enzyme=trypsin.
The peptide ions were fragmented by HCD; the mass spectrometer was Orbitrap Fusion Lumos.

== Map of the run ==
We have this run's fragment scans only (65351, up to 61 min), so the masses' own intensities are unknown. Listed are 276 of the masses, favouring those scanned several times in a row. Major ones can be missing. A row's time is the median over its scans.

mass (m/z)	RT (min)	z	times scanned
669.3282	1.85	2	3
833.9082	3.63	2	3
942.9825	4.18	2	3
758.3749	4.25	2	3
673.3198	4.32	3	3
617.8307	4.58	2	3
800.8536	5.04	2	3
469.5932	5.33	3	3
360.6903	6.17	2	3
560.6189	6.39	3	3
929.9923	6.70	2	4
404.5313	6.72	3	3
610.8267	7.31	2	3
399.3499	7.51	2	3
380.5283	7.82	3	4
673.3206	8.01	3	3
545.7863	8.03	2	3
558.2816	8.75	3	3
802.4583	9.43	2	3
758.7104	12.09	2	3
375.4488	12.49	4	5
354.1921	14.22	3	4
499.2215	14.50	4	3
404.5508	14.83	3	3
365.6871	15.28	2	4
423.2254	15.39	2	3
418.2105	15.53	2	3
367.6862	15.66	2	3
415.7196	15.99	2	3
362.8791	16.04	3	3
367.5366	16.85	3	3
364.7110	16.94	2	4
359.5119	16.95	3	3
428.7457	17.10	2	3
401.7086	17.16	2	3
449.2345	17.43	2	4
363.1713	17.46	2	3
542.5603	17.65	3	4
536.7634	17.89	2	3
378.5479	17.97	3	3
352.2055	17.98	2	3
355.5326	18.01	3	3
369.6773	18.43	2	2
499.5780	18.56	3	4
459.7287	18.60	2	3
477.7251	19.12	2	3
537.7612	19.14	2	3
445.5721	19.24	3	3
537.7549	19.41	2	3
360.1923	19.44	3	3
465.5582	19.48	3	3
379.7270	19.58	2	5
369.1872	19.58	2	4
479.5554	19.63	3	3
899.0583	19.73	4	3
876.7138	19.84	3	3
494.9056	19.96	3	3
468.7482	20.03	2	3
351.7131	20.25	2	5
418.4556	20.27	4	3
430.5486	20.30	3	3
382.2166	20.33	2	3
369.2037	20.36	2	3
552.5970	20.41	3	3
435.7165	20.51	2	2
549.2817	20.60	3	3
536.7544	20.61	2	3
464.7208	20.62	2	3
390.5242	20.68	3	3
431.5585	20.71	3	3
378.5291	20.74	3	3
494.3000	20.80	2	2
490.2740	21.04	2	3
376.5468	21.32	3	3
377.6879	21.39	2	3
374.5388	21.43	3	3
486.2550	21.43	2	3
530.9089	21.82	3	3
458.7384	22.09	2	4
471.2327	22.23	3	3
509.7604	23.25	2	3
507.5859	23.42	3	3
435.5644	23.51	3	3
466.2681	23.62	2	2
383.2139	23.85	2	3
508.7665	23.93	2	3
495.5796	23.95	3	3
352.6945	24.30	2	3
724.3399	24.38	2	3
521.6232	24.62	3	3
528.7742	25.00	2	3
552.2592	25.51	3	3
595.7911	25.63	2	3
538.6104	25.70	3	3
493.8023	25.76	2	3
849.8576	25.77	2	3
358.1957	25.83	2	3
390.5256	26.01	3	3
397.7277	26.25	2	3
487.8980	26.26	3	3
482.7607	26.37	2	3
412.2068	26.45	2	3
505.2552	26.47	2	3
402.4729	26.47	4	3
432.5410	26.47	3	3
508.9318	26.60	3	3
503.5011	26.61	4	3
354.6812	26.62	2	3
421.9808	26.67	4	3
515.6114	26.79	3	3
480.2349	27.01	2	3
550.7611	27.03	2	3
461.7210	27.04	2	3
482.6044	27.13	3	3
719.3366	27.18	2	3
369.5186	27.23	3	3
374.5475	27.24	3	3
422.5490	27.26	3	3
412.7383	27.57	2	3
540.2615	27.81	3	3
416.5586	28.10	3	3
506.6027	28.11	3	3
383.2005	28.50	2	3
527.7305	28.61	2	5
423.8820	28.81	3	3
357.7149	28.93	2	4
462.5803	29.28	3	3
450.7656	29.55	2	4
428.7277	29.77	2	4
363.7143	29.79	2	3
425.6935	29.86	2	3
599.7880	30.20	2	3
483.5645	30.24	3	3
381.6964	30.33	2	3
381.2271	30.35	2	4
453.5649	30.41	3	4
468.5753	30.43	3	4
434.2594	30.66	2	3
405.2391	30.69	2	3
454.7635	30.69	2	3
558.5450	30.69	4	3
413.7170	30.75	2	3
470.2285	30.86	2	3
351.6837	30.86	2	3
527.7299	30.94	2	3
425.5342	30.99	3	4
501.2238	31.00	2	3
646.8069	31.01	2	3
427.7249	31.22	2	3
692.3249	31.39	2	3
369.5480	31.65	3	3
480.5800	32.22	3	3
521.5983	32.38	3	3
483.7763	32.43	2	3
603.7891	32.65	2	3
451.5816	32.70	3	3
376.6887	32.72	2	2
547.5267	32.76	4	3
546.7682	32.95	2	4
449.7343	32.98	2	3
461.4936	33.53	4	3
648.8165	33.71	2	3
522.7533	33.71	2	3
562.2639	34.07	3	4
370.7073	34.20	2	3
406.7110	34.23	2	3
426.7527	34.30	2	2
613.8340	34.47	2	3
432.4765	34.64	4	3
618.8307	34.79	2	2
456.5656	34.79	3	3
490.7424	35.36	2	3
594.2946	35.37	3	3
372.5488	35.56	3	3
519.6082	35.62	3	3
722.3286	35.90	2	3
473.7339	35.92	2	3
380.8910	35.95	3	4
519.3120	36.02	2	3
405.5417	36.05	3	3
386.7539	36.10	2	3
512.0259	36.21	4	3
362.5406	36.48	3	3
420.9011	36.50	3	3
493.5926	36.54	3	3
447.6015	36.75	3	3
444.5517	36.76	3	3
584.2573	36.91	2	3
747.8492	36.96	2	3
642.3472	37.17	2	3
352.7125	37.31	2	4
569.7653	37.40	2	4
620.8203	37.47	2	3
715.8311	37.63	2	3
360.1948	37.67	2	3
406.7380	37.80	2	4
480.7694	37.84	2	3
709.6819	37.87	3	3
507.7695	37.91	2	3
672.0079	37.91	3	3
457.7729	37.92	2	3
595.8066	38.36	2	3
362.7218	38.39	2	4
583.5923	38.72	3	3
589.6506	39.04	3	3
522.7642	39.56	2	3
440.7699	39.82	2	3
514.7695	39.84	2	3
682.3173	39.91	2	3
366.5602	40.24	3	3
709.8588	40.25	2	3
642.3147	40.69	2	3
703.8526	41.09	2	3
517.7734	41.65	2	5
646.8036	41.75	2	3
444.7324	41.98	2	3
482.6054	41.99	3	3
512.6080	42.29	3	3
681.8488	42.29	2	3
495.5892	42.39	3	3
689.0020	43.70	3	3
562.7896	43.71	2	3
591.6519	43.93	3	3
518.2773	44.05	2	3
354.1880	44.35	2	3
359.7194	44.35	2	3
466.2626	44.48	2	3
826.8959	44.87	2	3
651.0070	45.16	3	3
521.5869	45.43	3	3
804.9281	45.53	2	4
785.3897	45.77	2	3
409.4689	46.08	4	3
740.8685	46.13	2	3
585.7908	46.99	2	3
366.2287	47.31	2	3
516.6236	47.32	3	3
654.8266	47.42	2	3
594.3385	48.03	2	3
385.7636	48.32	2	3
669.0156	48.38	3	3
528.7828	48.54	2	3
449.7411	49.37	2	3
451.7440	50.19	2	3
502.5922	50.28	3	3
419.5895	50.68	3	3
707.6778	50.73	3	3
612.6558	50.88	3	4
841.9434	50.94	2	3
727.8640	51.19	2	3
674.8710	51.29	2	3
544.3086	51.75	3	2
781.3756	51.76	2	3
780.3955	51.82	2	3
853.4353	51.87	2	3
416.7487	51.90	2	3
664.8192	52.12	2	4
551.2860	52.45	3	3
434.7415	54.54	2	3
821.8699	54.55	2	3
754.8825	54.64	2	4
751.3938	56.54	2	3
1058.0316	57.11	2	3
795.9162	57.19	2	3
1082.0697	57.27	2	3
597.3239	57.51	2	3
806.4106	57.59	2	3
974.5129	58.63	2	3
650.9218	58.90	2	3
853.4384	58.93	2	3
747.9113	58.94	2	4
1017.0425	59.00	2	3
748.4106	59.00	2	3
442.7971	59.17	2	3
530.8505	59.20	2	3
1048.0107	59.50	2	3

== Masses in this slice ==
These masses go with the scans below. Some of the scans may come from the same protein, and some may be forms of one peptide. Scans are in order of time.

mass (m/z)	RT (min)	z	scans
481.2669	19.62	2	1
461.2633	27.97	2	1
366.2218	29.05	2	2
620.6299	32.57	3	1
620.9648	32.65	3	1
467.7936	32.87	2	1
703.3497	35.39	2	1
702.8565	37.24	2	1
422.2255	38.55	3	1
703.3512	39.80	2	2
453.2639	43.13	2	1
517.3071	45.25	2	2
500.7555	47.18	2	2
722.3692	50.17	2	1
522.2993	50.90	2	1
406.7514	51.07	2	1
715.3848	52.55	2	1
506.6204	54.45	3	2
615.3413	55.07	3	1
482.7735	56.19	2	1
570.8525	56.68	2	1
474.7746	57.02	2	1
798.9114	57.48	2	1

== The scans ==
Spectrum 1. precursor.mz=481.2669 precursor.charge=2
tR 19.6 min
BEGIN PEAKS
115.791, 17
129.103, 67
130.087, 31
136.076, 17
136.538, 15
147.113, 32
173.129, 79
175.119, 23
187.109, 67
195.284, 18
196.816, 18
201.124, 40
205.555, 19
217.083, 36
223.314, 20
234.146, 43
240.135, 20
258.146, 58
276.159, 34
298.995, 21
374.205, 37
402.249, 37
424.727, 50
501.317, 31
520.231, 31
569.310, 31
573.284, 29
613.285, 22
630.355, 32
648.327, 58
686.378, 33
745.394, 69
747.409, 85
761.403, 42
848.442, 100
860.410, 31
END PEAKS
Interpreted peaks: 147.113: y1 | 276.159: y2 | 520.231: y4 | 648.327: y5 | 761.403: y6 | 848.442: y7 | 424.727: y7++ | 201.124: b2 | 686.378: b6 | 129.103: y1-H2O | 130.087: y1-NH3 | 258.146: y2-H2O | 173.129: a2
Plausible peptides:
1. ISLKEDEK (confidence 0.99)

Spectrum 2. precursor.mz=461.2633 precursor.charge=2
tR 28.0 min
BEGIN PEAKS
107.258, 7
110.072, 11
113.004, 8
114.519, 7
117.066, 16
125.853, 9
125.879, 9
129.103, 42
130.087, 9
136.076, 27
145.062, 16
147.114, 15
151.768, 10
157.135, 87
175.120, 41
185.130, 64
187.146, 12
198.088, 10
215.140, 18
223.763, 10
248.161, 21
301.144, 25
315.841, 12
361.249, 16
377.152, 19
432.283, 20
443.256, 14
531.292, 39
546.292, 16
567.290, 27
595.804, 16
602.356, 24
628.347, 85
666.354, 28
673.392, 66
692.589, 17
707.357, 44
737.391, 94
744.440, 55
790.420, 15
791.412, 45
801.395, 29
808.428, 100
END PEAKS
Interpreted peaks: 147.114: y1 | 248.161: y2 | 361.249: y3 | 432.283: y4 | 666.354: y6 | 737.391: y7 | 808.428: y8 | 185.130: b2 | 129.103: y1-H2O | 130.087: y1-NH3 | 602.356: y6-CH4SO | 673.392: y7-CH4SO | 790.420: y8-H2O | 791.412: y8-NH3 | 157.135: a2 | 187.146: internal LT-CO | 215.140: internal LT | 377.152: internal AASM[Oxidation]
Plausible peptides:
1. IAASM[Oxidation]ALTK (confidence 0.99)

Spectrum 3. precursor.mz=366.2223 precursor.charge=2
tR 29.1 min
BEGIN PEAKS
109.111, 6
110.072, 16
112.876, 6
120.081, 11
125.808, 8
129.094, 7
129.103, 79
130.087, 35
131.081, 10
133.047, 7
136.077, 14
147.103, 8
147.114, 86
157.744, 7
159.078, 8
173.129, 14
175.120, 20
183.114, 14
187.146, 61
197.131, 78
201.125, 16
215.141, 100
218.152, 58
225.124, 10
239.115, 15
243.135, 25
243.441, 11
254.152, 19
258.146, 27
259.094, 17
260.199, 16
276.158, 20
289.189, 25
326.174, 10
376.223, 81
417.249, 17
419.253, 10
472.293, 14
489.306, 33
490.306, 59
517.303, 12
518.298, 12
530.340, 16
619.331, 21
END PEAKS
Interpreted peaks: 147.114: y1 | 218.152: y2 | 289.189: y3 | 376.223: y4 | 489.306: y5 | 243.135: b2 | 129.103: y1-H2O | 130.087: y1-NH3 | 201.125: y2-NH3 | 225.124: b2-H2O | 215.141: a2 | 131.081: internal SA-CO | 159.078: internal SA
Plausible peptides:
1. ELLSAAK (confidence 0.95)

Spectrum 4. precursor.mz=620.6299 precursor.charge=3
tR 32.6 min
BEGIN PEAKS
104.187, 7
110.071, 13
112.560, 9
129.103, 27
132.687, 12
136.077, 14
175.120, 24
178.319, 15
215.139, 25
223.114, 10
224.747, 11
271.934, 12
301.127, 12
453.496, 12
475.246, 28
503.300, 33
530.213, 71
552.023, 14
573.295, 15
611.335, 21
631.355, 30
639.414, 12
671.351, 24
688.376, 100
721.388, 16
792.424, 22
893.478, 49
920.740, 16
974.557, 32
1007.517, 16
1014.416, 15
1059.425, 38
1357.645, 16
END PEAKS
Interpreted peaks: 175.120: y1 | 503.300: y4 | 631.355: y5 | 688.376: y6 | 1357.645: y12 | 1059.425: b9 | 530.213: b9++ | 671.351: y6-NH3 | 215.139: internal TI | 110.071: imm(H)
Plausible peptides:
1. IDHHPNDDDLGQNTIR (confidence 0.90)

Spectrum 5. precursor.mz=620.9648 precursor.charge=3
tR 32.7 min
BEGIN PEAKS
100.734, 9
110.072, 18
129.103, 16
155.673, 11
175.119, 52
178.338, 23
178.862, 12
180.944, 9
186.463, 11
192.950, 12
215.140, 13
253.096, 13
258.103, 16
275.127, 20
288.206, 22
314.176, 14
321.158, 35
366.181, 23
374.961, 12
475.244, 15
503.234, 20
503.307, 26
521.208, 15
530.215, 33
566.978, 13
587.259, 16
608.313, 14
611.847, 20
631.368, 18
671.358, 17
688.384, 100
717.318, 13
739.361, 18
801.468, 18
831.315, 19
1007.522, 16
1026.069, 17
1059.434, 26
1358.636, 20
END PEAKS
Interpreted peaks: 175.119: y1 | 288.206: y2 | 503.307: y4 | 631.368: y5 | 688.384: y6 | 801.468: y7 | 366.181: b3 | 503.234: b4 | 1059.434: b9 | 530.215: b9++ | 671.358: y6-NH3 | 521.208: b9-H2O++ | 475.244: a4 | 215.140: internal TI | 253.096: internal DH | 275.127: internal HH | 110.072: imm(H)
Plausible peptides:
1. IDHHPNDDDLGQNTIR as its M+1 isotope (confidence 0.90)

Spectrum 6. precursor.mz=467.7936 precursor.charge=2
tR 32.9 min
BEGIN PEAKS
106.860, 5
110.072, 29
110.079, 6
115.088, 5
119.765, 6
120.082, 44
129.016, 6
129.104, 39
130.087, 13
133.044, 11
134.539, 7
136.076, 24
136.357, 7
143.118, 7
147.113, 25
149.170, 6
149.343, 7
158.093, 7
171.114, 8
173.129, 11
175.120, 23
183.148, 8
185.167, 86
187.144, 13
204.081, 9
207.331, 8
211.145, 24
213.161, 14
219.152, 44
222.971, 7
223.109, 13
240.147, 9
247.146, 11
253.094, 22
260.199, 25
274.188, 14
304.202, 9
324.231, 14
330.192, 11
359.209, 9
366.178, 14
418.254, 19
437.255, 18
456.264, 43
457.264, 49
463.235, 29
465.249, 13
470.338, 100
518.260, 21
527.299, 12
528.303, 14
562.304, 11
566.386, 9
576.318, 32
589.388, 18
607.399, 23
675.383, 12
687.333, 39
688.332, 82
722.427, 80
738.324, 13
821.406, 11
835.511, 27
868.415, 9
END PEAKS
Interpreted peaks: 147.113: y1 | 260.199: y2 | 470.338: y4 | 607.399: y5 | 304.202: y5++ | 722.427: y6 | 835.511: y7 | 418.254: y7++ | 213.161: b2 | 465.249: b4 | 562.304: b5 | 675.383: b6 | 129.104: y1-H2O | 130.087: y1-NH3 | 185.167: a2 | 437.255: a4 | 324.231: internal PLI | 366.178: internal IDH | 463.235: internal IDHP | 110.072: imm(H)
Plausible peptides:
1. VIDHPLIK (confidence 0.99)

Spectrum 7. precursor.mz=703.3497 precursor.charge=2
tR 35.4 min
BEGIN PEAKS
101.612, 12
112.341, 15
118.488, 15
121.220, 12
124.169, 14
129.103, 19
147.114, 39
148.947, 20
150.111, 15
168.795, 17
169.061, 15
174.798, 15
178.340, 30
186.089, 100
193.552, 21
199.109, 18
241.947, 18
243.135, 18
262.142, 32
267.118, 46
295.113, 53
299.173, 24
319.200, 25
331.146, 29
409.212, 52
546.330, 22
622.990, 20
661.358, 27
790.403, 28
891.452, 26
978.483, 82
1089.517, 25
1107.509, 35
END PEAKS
Interpreted peaks: 147.114: y1 | 319.200: y3 | 546.330: y5 | 661.358: y6 | 790.403: y7 | 891.452: y8 | 978.483: y9 | 186.089: b2 | 299.173: b3 | 129.103: y1-H2O | 1089.517: y10-H2O | 169.061: b2-NH3 | 243.135: internal IE
Plausible peptides:
1. ANIESTEN[Deamidated]NITAK (confidence 0.95)
2. ANIESTENN[Deamidated]ITAK (confidence 0.05)
These differ only in where the modification sits.

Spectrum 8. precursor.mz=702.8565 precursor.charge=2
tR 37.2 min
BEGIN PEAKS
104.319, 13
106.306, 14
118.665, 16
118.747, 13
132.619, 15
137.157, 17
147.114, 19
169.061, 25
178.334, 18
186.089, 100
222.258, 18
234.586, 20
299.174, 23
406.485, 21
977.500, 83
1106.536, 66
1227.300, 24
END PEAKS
Compared with scan 7, the neutral mass is about 0.99 Da lighter. Shared peaks include that scan's b2, b3 and y1. Shifted by that mass: scan 7's y9 to 977.500.
Interpreted peaks: 147.114: y1 | 977.500: y9 | 1106.536: y10 | 186.089: b2 | 299.174: b3 | 169.061: b2-NH3
Plausible peptides:
1. ANIESTENNITAK (confidence 0.90)

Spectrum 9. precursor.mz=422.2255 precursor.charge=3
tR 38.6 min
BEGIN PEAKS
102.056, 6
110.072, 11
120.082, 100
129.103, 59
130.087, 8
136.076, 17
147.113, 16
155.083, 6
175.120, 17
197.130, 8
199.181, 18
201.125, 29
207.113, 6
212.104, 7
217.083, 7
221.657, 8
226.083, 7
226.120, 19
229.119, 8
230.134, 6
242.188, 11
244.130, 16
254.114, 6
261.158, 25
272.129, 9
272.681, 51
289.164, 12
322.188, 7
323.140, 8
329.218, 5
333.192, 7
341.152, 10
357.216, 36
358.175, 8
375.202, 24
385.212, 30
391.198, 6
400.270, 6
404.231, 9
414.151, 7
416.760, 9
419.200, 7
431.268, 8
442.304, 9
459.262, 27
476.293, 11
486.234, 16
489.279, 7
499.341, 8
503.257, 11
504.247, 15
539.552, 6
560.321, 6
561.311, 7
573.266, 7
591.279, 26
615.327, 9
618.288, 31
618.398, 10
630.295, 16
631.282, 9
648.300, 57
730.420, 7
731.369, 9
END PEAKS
Interpreted peaks: 147.113: y1 | 261.158: y2 | 375.202: y3 | 504.247: y4 | 591.279: y5 | 648.300: y6 | 242.188: b2 | 357.216: b3 | 129.103: y1-H2O | 130.087: y1-NH3 | 244.130: y2-NH3 | 358.175: y3-NH3 | 486.234: y4-H2O | 573.266: y5-H2O | 630.295: y6-H2O | 329.218: a3 | 102.056: imm(E) | 120.082: imm(F)
Plausible peptides:
1. IKDIFGSENNK (confidence 0.99)

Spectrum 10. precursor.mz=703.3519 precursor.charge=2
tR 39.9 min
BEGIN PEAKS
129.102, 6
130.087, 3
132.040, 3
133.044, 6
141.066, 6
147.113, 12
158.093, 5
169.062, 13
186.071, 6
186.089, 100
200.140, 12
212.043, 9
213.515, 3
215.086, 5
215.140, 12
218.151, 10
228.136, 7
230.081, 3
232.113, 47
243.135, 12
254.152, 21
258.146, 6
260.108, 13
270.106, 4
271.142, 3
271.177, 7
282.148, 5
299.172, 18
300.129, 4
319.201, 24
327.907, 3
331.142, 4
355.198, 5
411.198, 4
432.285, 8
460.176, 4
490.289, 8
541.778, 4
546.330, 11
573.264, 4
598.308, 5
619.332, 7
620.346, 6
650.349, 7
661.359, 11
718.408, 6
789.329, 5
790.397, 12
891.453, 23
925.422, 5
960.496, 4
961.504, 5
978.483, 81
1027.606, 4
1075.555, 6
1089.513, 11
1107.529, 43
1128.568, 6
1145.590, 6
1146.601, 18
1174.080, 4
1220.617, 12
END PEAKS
Same precursor as scan 7, but 4 min later. Recurring here: that scan's b3, y1, y3, y5, y6, y7, y8 and y9.
Interpreted peaks: 147.113: y1 | 218.151: y2 | 319.201: y3 | 432.285: y4 | 546.330: y5 | 661.359: y6 | 790.397: y7 | 891.453: y8 | 978.483: y9 | 1107.529: y10 | 1220.617: y11 | 186.089: b2 | 299.172: b3 | 129.102: y1-H2O | 130.087: y1-NH3 | 200.140: y2-H2O | 1089.513: y10-H2O | 169.062: b2-NH3 | 282.148: b3-NH3 | 411.198: b4-NH3 | 158.093: a2 | 271.177: a3 | 215.140: internal IT | 228.136: internal NI | 230.081: internal N[Deamidated]N | 243.135: internal IE
Plausible peptides:
1. ANIESTEN[Deamidated]NITAK (confidence 0.95)
2. ANIESTENN[Deamidated]ITAK (confidence 0.05)
These differ only in where the modification sits.

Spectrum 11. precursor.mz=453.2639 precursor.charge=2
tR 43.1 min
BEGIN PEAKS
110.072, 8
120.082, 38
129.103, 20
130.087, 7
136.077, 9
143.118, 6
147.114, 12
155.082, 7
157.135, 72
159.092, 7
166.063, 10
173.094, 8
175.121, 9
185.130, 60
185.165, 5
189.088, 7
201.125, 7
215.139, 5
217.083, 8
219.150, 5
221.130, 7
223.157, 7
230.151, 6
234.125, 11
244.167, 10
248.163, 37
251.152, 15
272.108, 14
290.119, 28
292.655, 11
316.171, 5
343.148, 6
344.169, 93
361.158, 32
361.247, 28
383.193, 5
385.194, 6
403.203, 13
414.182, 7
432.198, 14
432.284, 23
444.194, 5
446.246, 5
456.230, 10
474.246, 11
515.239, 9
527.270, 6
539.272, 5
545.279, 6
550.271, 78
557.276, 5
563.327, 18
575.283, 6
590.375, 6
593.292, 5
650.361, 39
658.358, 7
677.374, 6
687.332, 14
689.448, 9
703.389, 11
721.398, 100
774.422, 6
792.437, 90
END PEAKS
Compared with scan 2, this peptide measures about 16.00 Da lighter. Shared peaks include scan 2's b2, y1, y2, y3 and y4. Shifted by that mass: that scan's y6 to 650.361, y7 to 721.398, y8 to 792.437.
Interpreted peaks: 147.114: y1 | 248.163: y2 | 361.247: y3 | 432.284: y4 | 563.327: y5 | 650.361: y6 | 721.398: y7 | 792.437: y8 | 185.130: b2 | 474.246: b5 | 545.279: b6 | 658.358: b7 | 129.103: y1-H2O | 130.087: y1-NH3 | 230.151: y2-H2O | 703.389: y7-H2O | 774.422: y8-H2O | 456.230: b5-H2O | 527.270: b6-H2O | 157.135: a2 | 446.246: a5 | 215.139: internal LT | 272.108: internal ASM-H2O | 290.119: internal ASM | 316.171: internal MAL | 361.158: internal AASM | 403.203: internal SMAL
Plausible peptides:
1. IAASMALTK (confidence 0.99)

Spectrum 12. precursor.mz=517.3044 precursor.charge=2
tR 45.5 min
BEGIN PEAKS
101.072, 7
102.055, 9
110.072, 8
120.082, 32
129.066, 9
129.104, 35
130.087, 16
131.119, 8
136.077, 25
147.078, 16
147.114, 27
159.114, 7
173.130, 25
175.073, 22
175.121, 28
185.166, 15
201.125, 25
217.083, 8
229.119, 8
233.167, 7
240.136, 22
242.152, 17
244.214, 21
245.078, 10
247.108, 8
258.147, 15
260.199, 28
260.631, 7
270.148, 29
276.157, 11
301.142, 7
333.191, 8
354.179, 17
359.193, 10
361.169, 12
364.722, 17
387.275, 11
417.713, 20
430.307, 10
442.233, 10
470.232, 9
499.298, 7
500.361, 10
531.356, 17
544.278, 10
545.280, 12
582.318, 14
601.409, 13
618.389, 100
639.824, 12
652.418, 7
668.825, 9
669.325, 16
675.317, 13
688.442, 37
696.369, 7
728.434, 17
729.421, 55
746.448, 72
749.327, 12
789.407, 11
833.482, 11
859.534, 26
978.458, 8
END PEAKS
Interpreted peaks: 147.114: y1 | 260.199: y2 | 430.307: y4 | 531.356: y5 | 618.389: y6 | 746.448: y7 | 859.534: y8 | 175.073: b2 | 129.104: y1-H2O | 130.087: y1-NH3 | 728.434: y7-H2O | 729.421: y7-NH3 | 364.722: y7-H2O++ | 270.148: b3-H2O | 147.078: a2 | 101.072: imm(Q)
Plausible peptides:
1. SSLQSTGILK (confidence 0.99)

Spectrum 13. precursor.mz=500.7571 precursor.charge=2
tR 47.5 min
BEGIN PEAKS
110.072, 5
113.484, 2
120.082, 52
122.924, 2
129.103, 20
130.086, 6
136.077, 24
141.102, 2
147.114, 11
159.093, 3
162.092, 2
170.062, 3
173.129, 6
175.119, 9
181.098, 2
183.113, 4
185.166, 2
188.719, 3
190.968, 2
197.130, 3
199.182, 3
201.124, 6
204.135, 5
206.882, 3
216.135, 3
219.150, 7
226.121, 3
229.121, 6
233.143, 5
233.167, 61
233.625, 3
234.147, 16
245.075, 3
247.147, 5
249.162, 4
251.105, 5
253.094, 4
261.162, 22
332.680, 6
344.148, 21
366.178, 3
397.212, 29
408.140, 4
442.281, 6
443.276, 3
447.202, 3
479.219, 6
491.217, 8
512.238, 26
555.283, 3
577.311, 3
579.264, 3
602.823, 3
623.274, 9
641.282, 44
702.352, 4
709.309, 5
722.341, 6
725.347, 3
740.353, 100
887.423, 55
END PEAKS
Interpreted peaks: 147.114: y1 | 234.147: y2 | 397.212: y3 | 512.238: y4 | 641.282: y5 | 740.353: y6 | 887.423: y7 | 261.162: b2 | 129.103: y1-H2O | 130.086: y1-NH3 | 216.135: y2-H2O | 623.274: y5-H2O | 722.341: y6-H2O | 233.167: a2 | 201.124: internal VE-CO | 219.150: internal FV-CO | 229.121: internal VE | 247.147: internal FV | 251.105: internal YS | 344.148: internal VED | 491.217: internal FVED | 120.082: imm(F) | 136.077: imm(Y)
Plausible peptides:
1. IFVEDYSK (confidence 0.99)

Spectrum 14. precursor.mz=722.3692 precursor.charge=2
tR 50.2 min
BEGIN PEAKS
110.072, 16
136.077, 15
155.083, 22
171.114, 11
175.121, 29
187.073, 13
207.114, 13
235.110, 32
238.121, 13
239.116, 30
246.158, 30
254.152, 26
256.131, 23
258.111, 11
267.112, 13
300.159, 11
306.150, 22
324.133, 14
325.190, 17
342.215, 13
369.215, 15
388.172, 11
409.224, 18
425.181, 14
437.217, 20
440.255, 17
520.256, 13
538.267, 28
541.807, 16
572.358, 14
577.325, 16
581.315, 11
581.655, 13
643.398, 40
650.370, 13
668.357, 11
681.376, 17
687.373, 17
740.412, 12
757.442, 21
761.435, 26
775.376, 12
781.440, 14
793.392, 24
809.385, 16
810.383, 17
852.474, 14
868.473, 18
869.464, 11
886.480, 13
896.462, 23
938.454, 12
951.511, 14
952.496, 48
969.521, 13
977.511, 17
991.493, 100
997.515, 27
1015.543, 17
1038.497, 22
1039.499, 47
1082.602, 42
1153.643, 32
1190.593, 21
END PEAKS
Interpreted peaks: 668.357: y6 | 781.440: y7 | 852.474: y8 | 1015.543: y9 | 187.073: b2 | 300.159: b3 | 110.072: imm(H) | 136.077: imm(Y)
Plausible peptides:
1. DALEYAIVNHNGK (confidence 0.90)
2. PGVAQPEDTVQFR (confidence 0.05)
The fragments do not clearly separate these candidates.

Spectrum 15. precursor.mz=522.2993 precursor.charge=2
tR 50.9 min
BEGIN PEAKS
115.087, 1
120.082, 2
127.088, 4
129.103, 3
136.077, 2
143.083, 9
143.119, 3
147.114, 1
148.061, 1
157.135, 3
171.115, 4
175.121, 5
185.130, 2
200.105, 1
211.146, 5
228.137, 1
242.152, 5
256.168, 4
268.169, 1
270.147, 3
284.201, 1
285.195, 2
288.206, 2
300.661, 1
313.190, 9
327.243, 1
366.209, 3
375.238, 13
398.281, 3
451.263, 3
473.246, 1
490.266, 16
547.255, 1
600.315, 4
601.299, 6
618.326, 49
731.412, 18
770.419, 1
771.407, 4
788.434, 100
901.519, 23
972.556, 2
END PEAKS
Interpreted peaks: 175.121: y1 | 288.206: y2 | 375.238: y3 | 490.266: y4 | 618.326: y5 | 731.412: y6 | 366.209: y6++ | 788.434: y7 | 901.519: y8 | 451.263: y8++ | 972.556: y9 | 143.083: b2 | 256.168: b3 | 313.190: b4 | 600.315: y5-H2O | 601.299: y5-NH3 | 300.661: y5-H2O++ | 770.419: y7-H2O | 771.407: y7-NH3 | 115.087: a2 | 285.195: a4 | 143.119: internal LG-CO | 157.135: internal AL-CO | 171.115: internal LG | 185.130: internal AL | 242.152: internal IQ | 284.201: internal LGI
Plausible peptides:
1. AALGIQDSLR (confidence 0.99)

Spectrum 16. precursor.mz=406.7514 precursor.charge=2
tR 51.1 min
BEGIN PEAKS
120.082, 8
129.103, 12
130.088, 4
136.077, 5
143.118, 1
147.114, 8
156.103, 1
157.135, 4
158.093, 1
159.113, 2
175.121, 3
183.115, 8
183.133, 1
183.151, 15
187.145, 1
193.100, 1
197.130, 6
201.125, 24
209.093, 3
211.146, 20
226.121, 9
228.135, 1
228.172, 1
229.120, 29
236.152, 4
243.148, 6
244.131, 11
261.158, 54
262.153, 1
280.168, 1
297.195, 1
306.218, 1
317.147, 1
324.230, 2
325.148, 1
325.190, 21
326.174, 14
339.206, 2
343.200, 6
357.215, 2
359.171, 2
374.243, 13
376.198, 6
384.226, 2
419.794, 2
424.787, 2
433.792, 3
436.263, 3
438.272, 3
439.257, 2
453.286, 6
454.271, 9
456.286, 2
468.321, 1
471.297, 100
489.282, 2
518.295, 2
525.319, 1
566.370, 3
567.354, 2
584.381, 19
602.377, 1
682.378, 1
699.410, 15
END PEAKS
Interpreted peaks: 147.114: y1 | 261.158: y2 | 374.243: y3 | 471.297: y4 | 236.152: y4++ | 584.381: y5 | 699.410: y6 | 229.120: b2 | 439.257: b4 | 129.103: y1-H2O | 130.088: y1-NH3 | 243.148: y2-H2O | 244.131: y2-NH3 | 357.215: y3-NH3 | 453.286: y4-H2O | 454.271: y4-NH3 | 567.354: y5-NH3 | 682.378: y6-NH3 | 201.125: a2 | 183.151: internal IP-CO | 211.146: internal IP | 228.135: internal LN | 324.230: internal IPL | 325.190: internal PLN | 326.174: internal DIP | 438.272: internal IPLN
Plausible peptides:
1. IDIPLNK (confidence 0.99)

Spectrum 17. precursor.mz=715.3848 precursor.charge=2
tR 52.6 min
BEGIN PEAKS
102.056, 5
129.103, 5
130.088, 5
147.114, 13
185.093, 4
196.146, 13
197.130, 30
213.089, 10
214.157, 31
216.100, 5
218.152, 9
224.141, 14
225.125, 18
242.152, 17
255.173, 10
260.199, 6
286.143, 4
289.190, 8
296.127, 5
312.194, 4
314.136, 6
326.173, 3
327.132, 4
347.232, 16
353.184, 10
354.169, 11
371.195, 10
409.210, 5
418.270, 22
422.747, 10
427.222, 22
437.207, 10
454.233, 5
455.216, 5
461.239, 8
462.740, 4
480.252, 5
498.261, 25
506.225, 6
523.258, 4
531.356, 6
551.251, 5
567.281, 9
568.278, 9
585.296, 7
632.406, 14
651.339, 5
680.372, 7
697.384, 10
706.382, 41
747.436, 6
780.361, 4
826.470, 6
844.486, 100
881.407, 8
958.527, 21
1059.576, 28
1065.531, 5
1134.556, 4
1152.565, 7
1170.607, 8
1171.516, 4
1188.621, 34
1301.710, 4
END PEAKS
Interpreted peaks: 147.114: y1 | 260.199: y2 | 347.232: y3 | 418.270: y4 | 531.356: y5 | 632.406: y6 | 747.436: y7 | 844.486: y8 | 422.747: y8++ | 958.527: y9 | 1059.576: y10 | 1188.621: y11 | 1301.710: y12 | 242.152: b2 | 371.195: b3 | 129.103: y1-H2O | 130.088: y1-NH3 | 826.470: y8-H2O | 1170.607: y11-H2O | 224.141: b2-H2O | 225.125: b2-NH3 | 353.184: b3-H2O | 354.169: b3-NH3 | 454.233: b4-H2O | 455.216: b4-NH3 | 568.278: b5-H2O | 780.361: b7-H2O | 881.407: b8-H2O | 1065.531: b10-H2O | 1152.565: b11-H2O | 214.157: a2 | 706.382: parent-H2O++ | 185.093: internal PD-CO | 213.089: internal PD | 216.100: internal TN | 296.127: internal PDT-H2O | 314.136: internal PDT | 327.132: internal NPD | 427.222: internal PDTI | 498.261: internal PDTIA | 585.296: internal PDTIAS | 102.056: imm(E)
Plausible peptides:
1. QLETNPDTIASIK (confidence 0.99)

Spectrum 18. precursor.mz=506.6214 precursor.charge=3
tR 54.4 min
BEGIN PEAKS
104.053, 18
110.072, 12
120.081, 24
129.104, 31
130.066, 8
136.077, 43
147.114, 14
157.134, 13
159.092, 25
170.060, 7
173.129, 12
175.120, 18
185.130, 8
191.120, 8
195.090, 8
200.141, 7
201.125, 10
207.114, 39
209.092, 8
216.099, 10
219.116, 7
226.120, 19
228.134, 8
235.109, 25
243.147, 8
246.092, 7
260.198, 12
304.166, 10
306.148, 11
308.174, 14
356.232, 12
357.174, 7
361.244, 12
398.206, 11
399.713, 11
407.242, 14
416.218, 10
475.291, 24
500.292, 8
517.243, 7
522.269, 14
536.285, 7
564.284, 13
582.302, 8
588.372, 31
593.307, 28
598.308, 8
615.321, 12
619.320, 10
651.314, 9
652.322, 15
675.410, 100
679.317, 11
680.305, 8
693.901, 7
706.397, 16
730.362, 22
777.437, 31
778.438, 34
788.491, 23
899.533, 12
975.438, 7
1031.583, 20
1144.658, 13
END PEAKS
Interpreted peaks: 147.114: y1 | 260.198: y2 | 361.244: y3 | 475.291: y4 | 588.372: y5 | 675.410: y6 | 788.491: y7 | 1031.583: y9 | 1144.658: y10 | 693.901: y12++ | 246.092: b2 | 730.362: b6 | 129.104: y1-H2O | 899.533: y8-NH3 | 357.174: b6-NH3++ | 356.232: internal NKL | 416.218: internal SINT | 104.053: imm(M)
Plausible peptides:
1. MNKLDQLSINTLK (confidence 0.99)

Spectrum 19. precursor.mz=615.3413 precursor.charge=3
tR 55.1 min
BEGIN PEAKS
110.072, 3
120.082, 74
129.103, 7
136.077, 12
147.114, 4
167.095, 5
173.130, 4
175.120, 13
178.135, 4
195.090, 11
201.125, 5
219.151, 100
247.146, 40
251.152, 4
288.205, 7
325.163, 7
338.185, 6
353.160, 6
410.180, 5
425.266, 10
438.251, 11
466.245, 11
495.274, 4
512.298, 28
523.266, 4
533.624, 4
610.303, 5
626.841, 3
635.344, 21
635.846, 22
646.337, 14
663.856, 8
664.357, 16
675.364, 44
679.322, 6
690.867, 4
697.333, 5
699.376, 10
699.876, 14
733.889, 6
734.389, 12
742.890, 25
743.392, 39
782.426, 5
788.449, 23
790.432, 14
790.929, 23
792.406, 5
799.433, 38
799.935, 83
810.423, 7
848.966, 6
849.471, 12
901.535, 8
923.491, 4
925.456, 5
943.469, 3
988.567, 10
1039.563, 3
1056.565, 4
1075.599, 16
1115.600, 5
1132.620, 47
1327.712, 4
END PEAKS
Interpreted peaks: 175.120: y1 | 288.205: y2 | 425.266: y3 | 512.298: y4 | 675.364: y5 | 338.185: y5++ | 788.449: y6 | 901.535: y7 | 988.567: y8 | 1075.599: y9 | 1132.620: y10 | 635.344: y11++ | 663.856: y12++ | 699.376: y13++ | 742.890: y14++ | 799.433: y15++ | 848.966: y16++ | 247.146: b2 | 943.469: b10 | 1056.565: b11 | 495.274: y4-NH3 | 1115.600: y10-NH3 | 690.867: y13-NH3++ | 733.889: y14-H2O++ | 790.432: y15-H2O++ | 925.456: b10-H2O | 219.151: a2 | 167.095: internal GH-CO | 173.130: internal LS-CO | 195.090: internal GH | 201.125: internal LS | 251.152: internal HL | 353.160: internal SAGH | 110.072: imm(H) | 120.082: imm(F) | 136.077: imm(Y) | 635.846: y11++ isotope | 699.876: y13++ isotope | 743.392: y14++ isotope | 790.929: y15-H2O++ isotope
Plausible peptides:
1. FVLSAGHGSSLLYSHLR (confidence 0.90)

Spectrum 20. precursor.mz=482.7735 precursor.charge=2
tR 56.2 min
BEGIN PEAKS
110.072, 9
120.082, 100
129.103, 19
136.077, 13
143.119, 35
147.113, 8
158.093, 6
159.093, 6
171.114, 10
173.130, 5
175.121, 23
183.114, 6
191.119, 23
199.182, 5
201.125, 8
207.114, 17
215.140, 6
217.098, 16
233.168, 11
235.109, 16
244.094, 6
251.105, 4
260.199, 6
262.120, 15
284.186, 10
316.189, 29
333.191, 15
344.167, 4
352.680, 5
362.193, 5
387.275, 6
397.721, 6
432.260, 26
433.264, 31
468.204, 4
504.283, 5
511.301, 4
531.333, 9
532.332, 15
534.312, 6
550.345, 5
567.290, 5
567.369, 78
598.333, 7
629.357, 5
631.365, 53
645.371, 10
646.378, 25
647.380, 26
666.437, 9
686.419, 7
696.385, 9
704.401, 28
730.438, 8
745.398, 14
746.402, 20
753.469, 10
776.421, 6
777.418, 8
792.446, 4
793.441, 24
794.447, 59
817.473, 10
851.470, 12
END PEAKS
Interpreted peaks: 175.121: y1 | 387.275: y3 | 534.312: y4 | 631.365: y5 | 316.189: y5++ | 730.438: y6 | 817.473: y7 | 235.109: b2 | 158.093: y1-NH3 | 567.369: y5-CH4SO | 284.186: y5-CH4SO++ | 666.437: y6-CH4SO | 753.469: y7-CH4SO | 217.098: b2-H2O | 207.114: a2 | 344.167: internal VPM[Oxidation] | 120.082: imm(F)
Plausible peptides:
1. FSVPM[Oxidation]VLR (confidence 0.99)

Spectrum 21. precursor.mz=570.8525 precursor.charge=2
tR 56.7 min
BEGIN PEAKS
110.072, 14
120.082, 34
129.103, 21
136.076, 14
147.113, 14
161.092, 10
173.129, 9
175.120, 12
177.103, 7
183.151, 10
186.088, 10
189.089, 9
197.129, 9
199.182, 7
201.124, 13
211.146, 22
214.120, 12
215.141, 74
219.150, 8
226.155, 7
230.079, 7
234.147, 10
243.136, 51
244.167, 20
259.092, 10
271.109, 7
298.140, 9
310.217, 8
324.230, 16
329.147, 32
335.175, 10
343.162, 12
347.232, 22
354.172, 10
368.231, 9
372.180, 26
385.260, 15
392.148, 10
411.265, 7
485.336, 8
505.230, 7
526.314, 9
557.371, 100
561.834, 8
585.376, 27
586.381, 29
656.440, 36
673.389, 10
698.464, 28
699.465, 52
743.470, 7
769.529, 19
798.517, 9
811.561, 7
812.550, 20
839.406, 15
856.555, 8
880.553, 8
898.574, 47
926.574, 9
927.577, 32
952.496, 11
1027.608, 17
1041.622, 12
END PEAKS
Interpreted peaks: 147.113: y1 | 234.147: y2 | 347.232: y3 | 557.371: y5 | 656.440: y6 | 769.529: y7 | 898.574: y8 | 1027.608: y9 | 243.136: b2 | 372.180: b3 | 129.103: y1-H2O | 880.553: y8-H2O | 354.172: b3-H2O | 215.141: a2 | 173.129: internal IS-CO | 183.151: internal PI-CO | 197.129: internal VP | 201.124: internal IS | 211.146: internal PI | 259.092: internal EE | 310.217: internal IVP | 324.230: internal PII | 411.265: internal PIIS
Plausible peptides:
1. LEEIVPIISK (confidence 0.99)

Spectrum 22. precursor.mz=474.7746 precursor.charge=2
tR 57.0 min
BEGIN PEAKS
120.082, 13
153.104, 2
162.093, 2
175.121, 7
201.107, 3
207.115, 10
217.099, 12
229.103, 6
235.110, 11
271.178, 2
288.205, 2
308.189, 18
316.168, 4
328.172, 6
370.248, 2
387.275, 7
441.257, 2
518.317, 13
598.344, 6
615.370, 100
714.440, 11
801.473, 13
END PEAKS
Relative to scan 20, this peptide measures about 16.00 Da lighter. The peaks in common include scan 20's b2, y1 and y3. Shifted by that mass, divided by the ion's charge: scan 20's y4 to 518.317, y5 to 615.370, y5++ to 308.189, y6 to 714.440, y7 to 801.473.
Interpreted peaks: 175.121: y1 | 288.205: y2 | 387.275: y3 | 518.317: y4 | 615.370: y5 | 308.189: y5++ | 714.440: y6 | 801.473: y7 | 235.110: b2 | 271.178: y2-NH3 | 370.248: y3-NH3 | 598.344: y5-NH3 | 217.099: b2-H2O | 316.168: b3-H2O | 207.115: a2 | 201.107: internal PM-CO | 229.103: internal PM | 328.172: internal VPM | 441.257: internal PMVL | 120.082: imm(F)
Plausible peptides:
1. FSVPMVLR (confidence 0.99)

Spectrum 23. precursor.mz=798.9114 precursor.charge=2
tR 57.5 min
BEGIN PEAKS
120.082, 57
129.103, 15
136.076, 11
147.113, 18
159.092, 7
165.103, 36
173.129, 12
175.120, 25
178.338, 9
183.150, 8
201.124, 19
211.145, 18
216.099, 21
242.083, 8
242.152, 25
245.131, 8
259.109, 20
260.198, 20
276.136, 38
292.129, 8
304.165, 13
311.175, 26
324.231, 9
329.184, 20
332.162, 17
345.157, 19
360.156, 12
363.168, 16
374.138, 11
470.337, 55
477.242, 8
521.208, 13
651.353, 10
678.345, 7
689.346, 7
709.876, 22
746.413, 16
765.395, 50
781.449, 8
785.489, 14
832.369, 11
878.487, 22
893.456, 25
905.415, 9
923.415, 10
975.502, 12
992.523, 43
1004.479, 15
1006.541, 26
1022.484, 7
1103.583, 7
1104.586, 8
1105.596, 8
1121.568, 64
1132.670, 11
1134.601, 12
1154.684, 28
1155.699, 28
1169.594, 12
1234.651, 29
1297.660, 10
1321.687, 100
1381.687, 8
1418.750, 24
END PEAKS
Interpreted peaks: 175.120: y1 | 304.165: y2 | 651.353: y5 | 765.395: y6 | 878.487: y7 | 992.523: y8 | 1121.568: y9 | 1234.651: y10 | 1321.687: y11 | 276.136: b2 | 363.168: b3 | 975.502: y8-NH3 | 259.109: b2-NH3 | 345.157: b3-H2O | 173.129: internal SL-CO | 201.124: internal SL | 216.099: internal QS | 311.175: internal QSL-H2O | 329.184: internal QSL | 477.242: internal SFIE | 120.082: imm(F)
Plausible peptides:
1. FQSLENLNSFIER (confidence 0.99)

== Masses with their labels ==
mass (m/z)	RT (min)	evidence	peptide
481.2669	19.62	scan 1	ISLKEDEK
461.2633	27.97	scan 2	IAASM[Oxidation]ALTK
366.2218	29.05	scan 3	ELLSAAK
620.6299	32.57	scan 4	IDHHPNDDDLGQNTIR
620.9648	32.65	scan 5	IDHHPNDDDLGQNTIR as its M+1 isotope
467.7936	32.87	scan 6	VIDHPLIK
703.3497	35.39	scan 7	ANIESTEN[Deamidated]NITAK (site uncertain)
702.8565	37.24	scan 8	ANIESTENNITAK
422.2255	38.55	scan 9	IKDIFGSENNK
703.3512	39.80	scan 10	ANIESTEN[Deamidated]NITAK (site uncertain)
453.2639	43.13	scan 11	IAASMALTK
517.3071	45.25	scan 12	SSLQSTGILK
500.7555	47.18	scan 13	IFVEDYSK
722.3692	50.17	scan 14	DALEYAIVNHNGK
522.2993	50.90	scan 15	AALGIQDSLR
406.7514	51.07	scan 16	IDIPLNK
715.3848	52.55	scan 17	QLETNPDTIASIK
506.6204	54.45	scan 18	MNKLDQLSINTLK
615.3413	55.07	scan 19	FVLSAGHGSSLLYSHLR
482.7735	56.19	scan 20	FSVPM[Oxidation]VLR
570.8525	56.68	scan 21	LEEIVPIISK
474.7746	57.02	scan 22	FSVPMVLR
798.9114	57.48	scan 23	FQSLENLNSFIER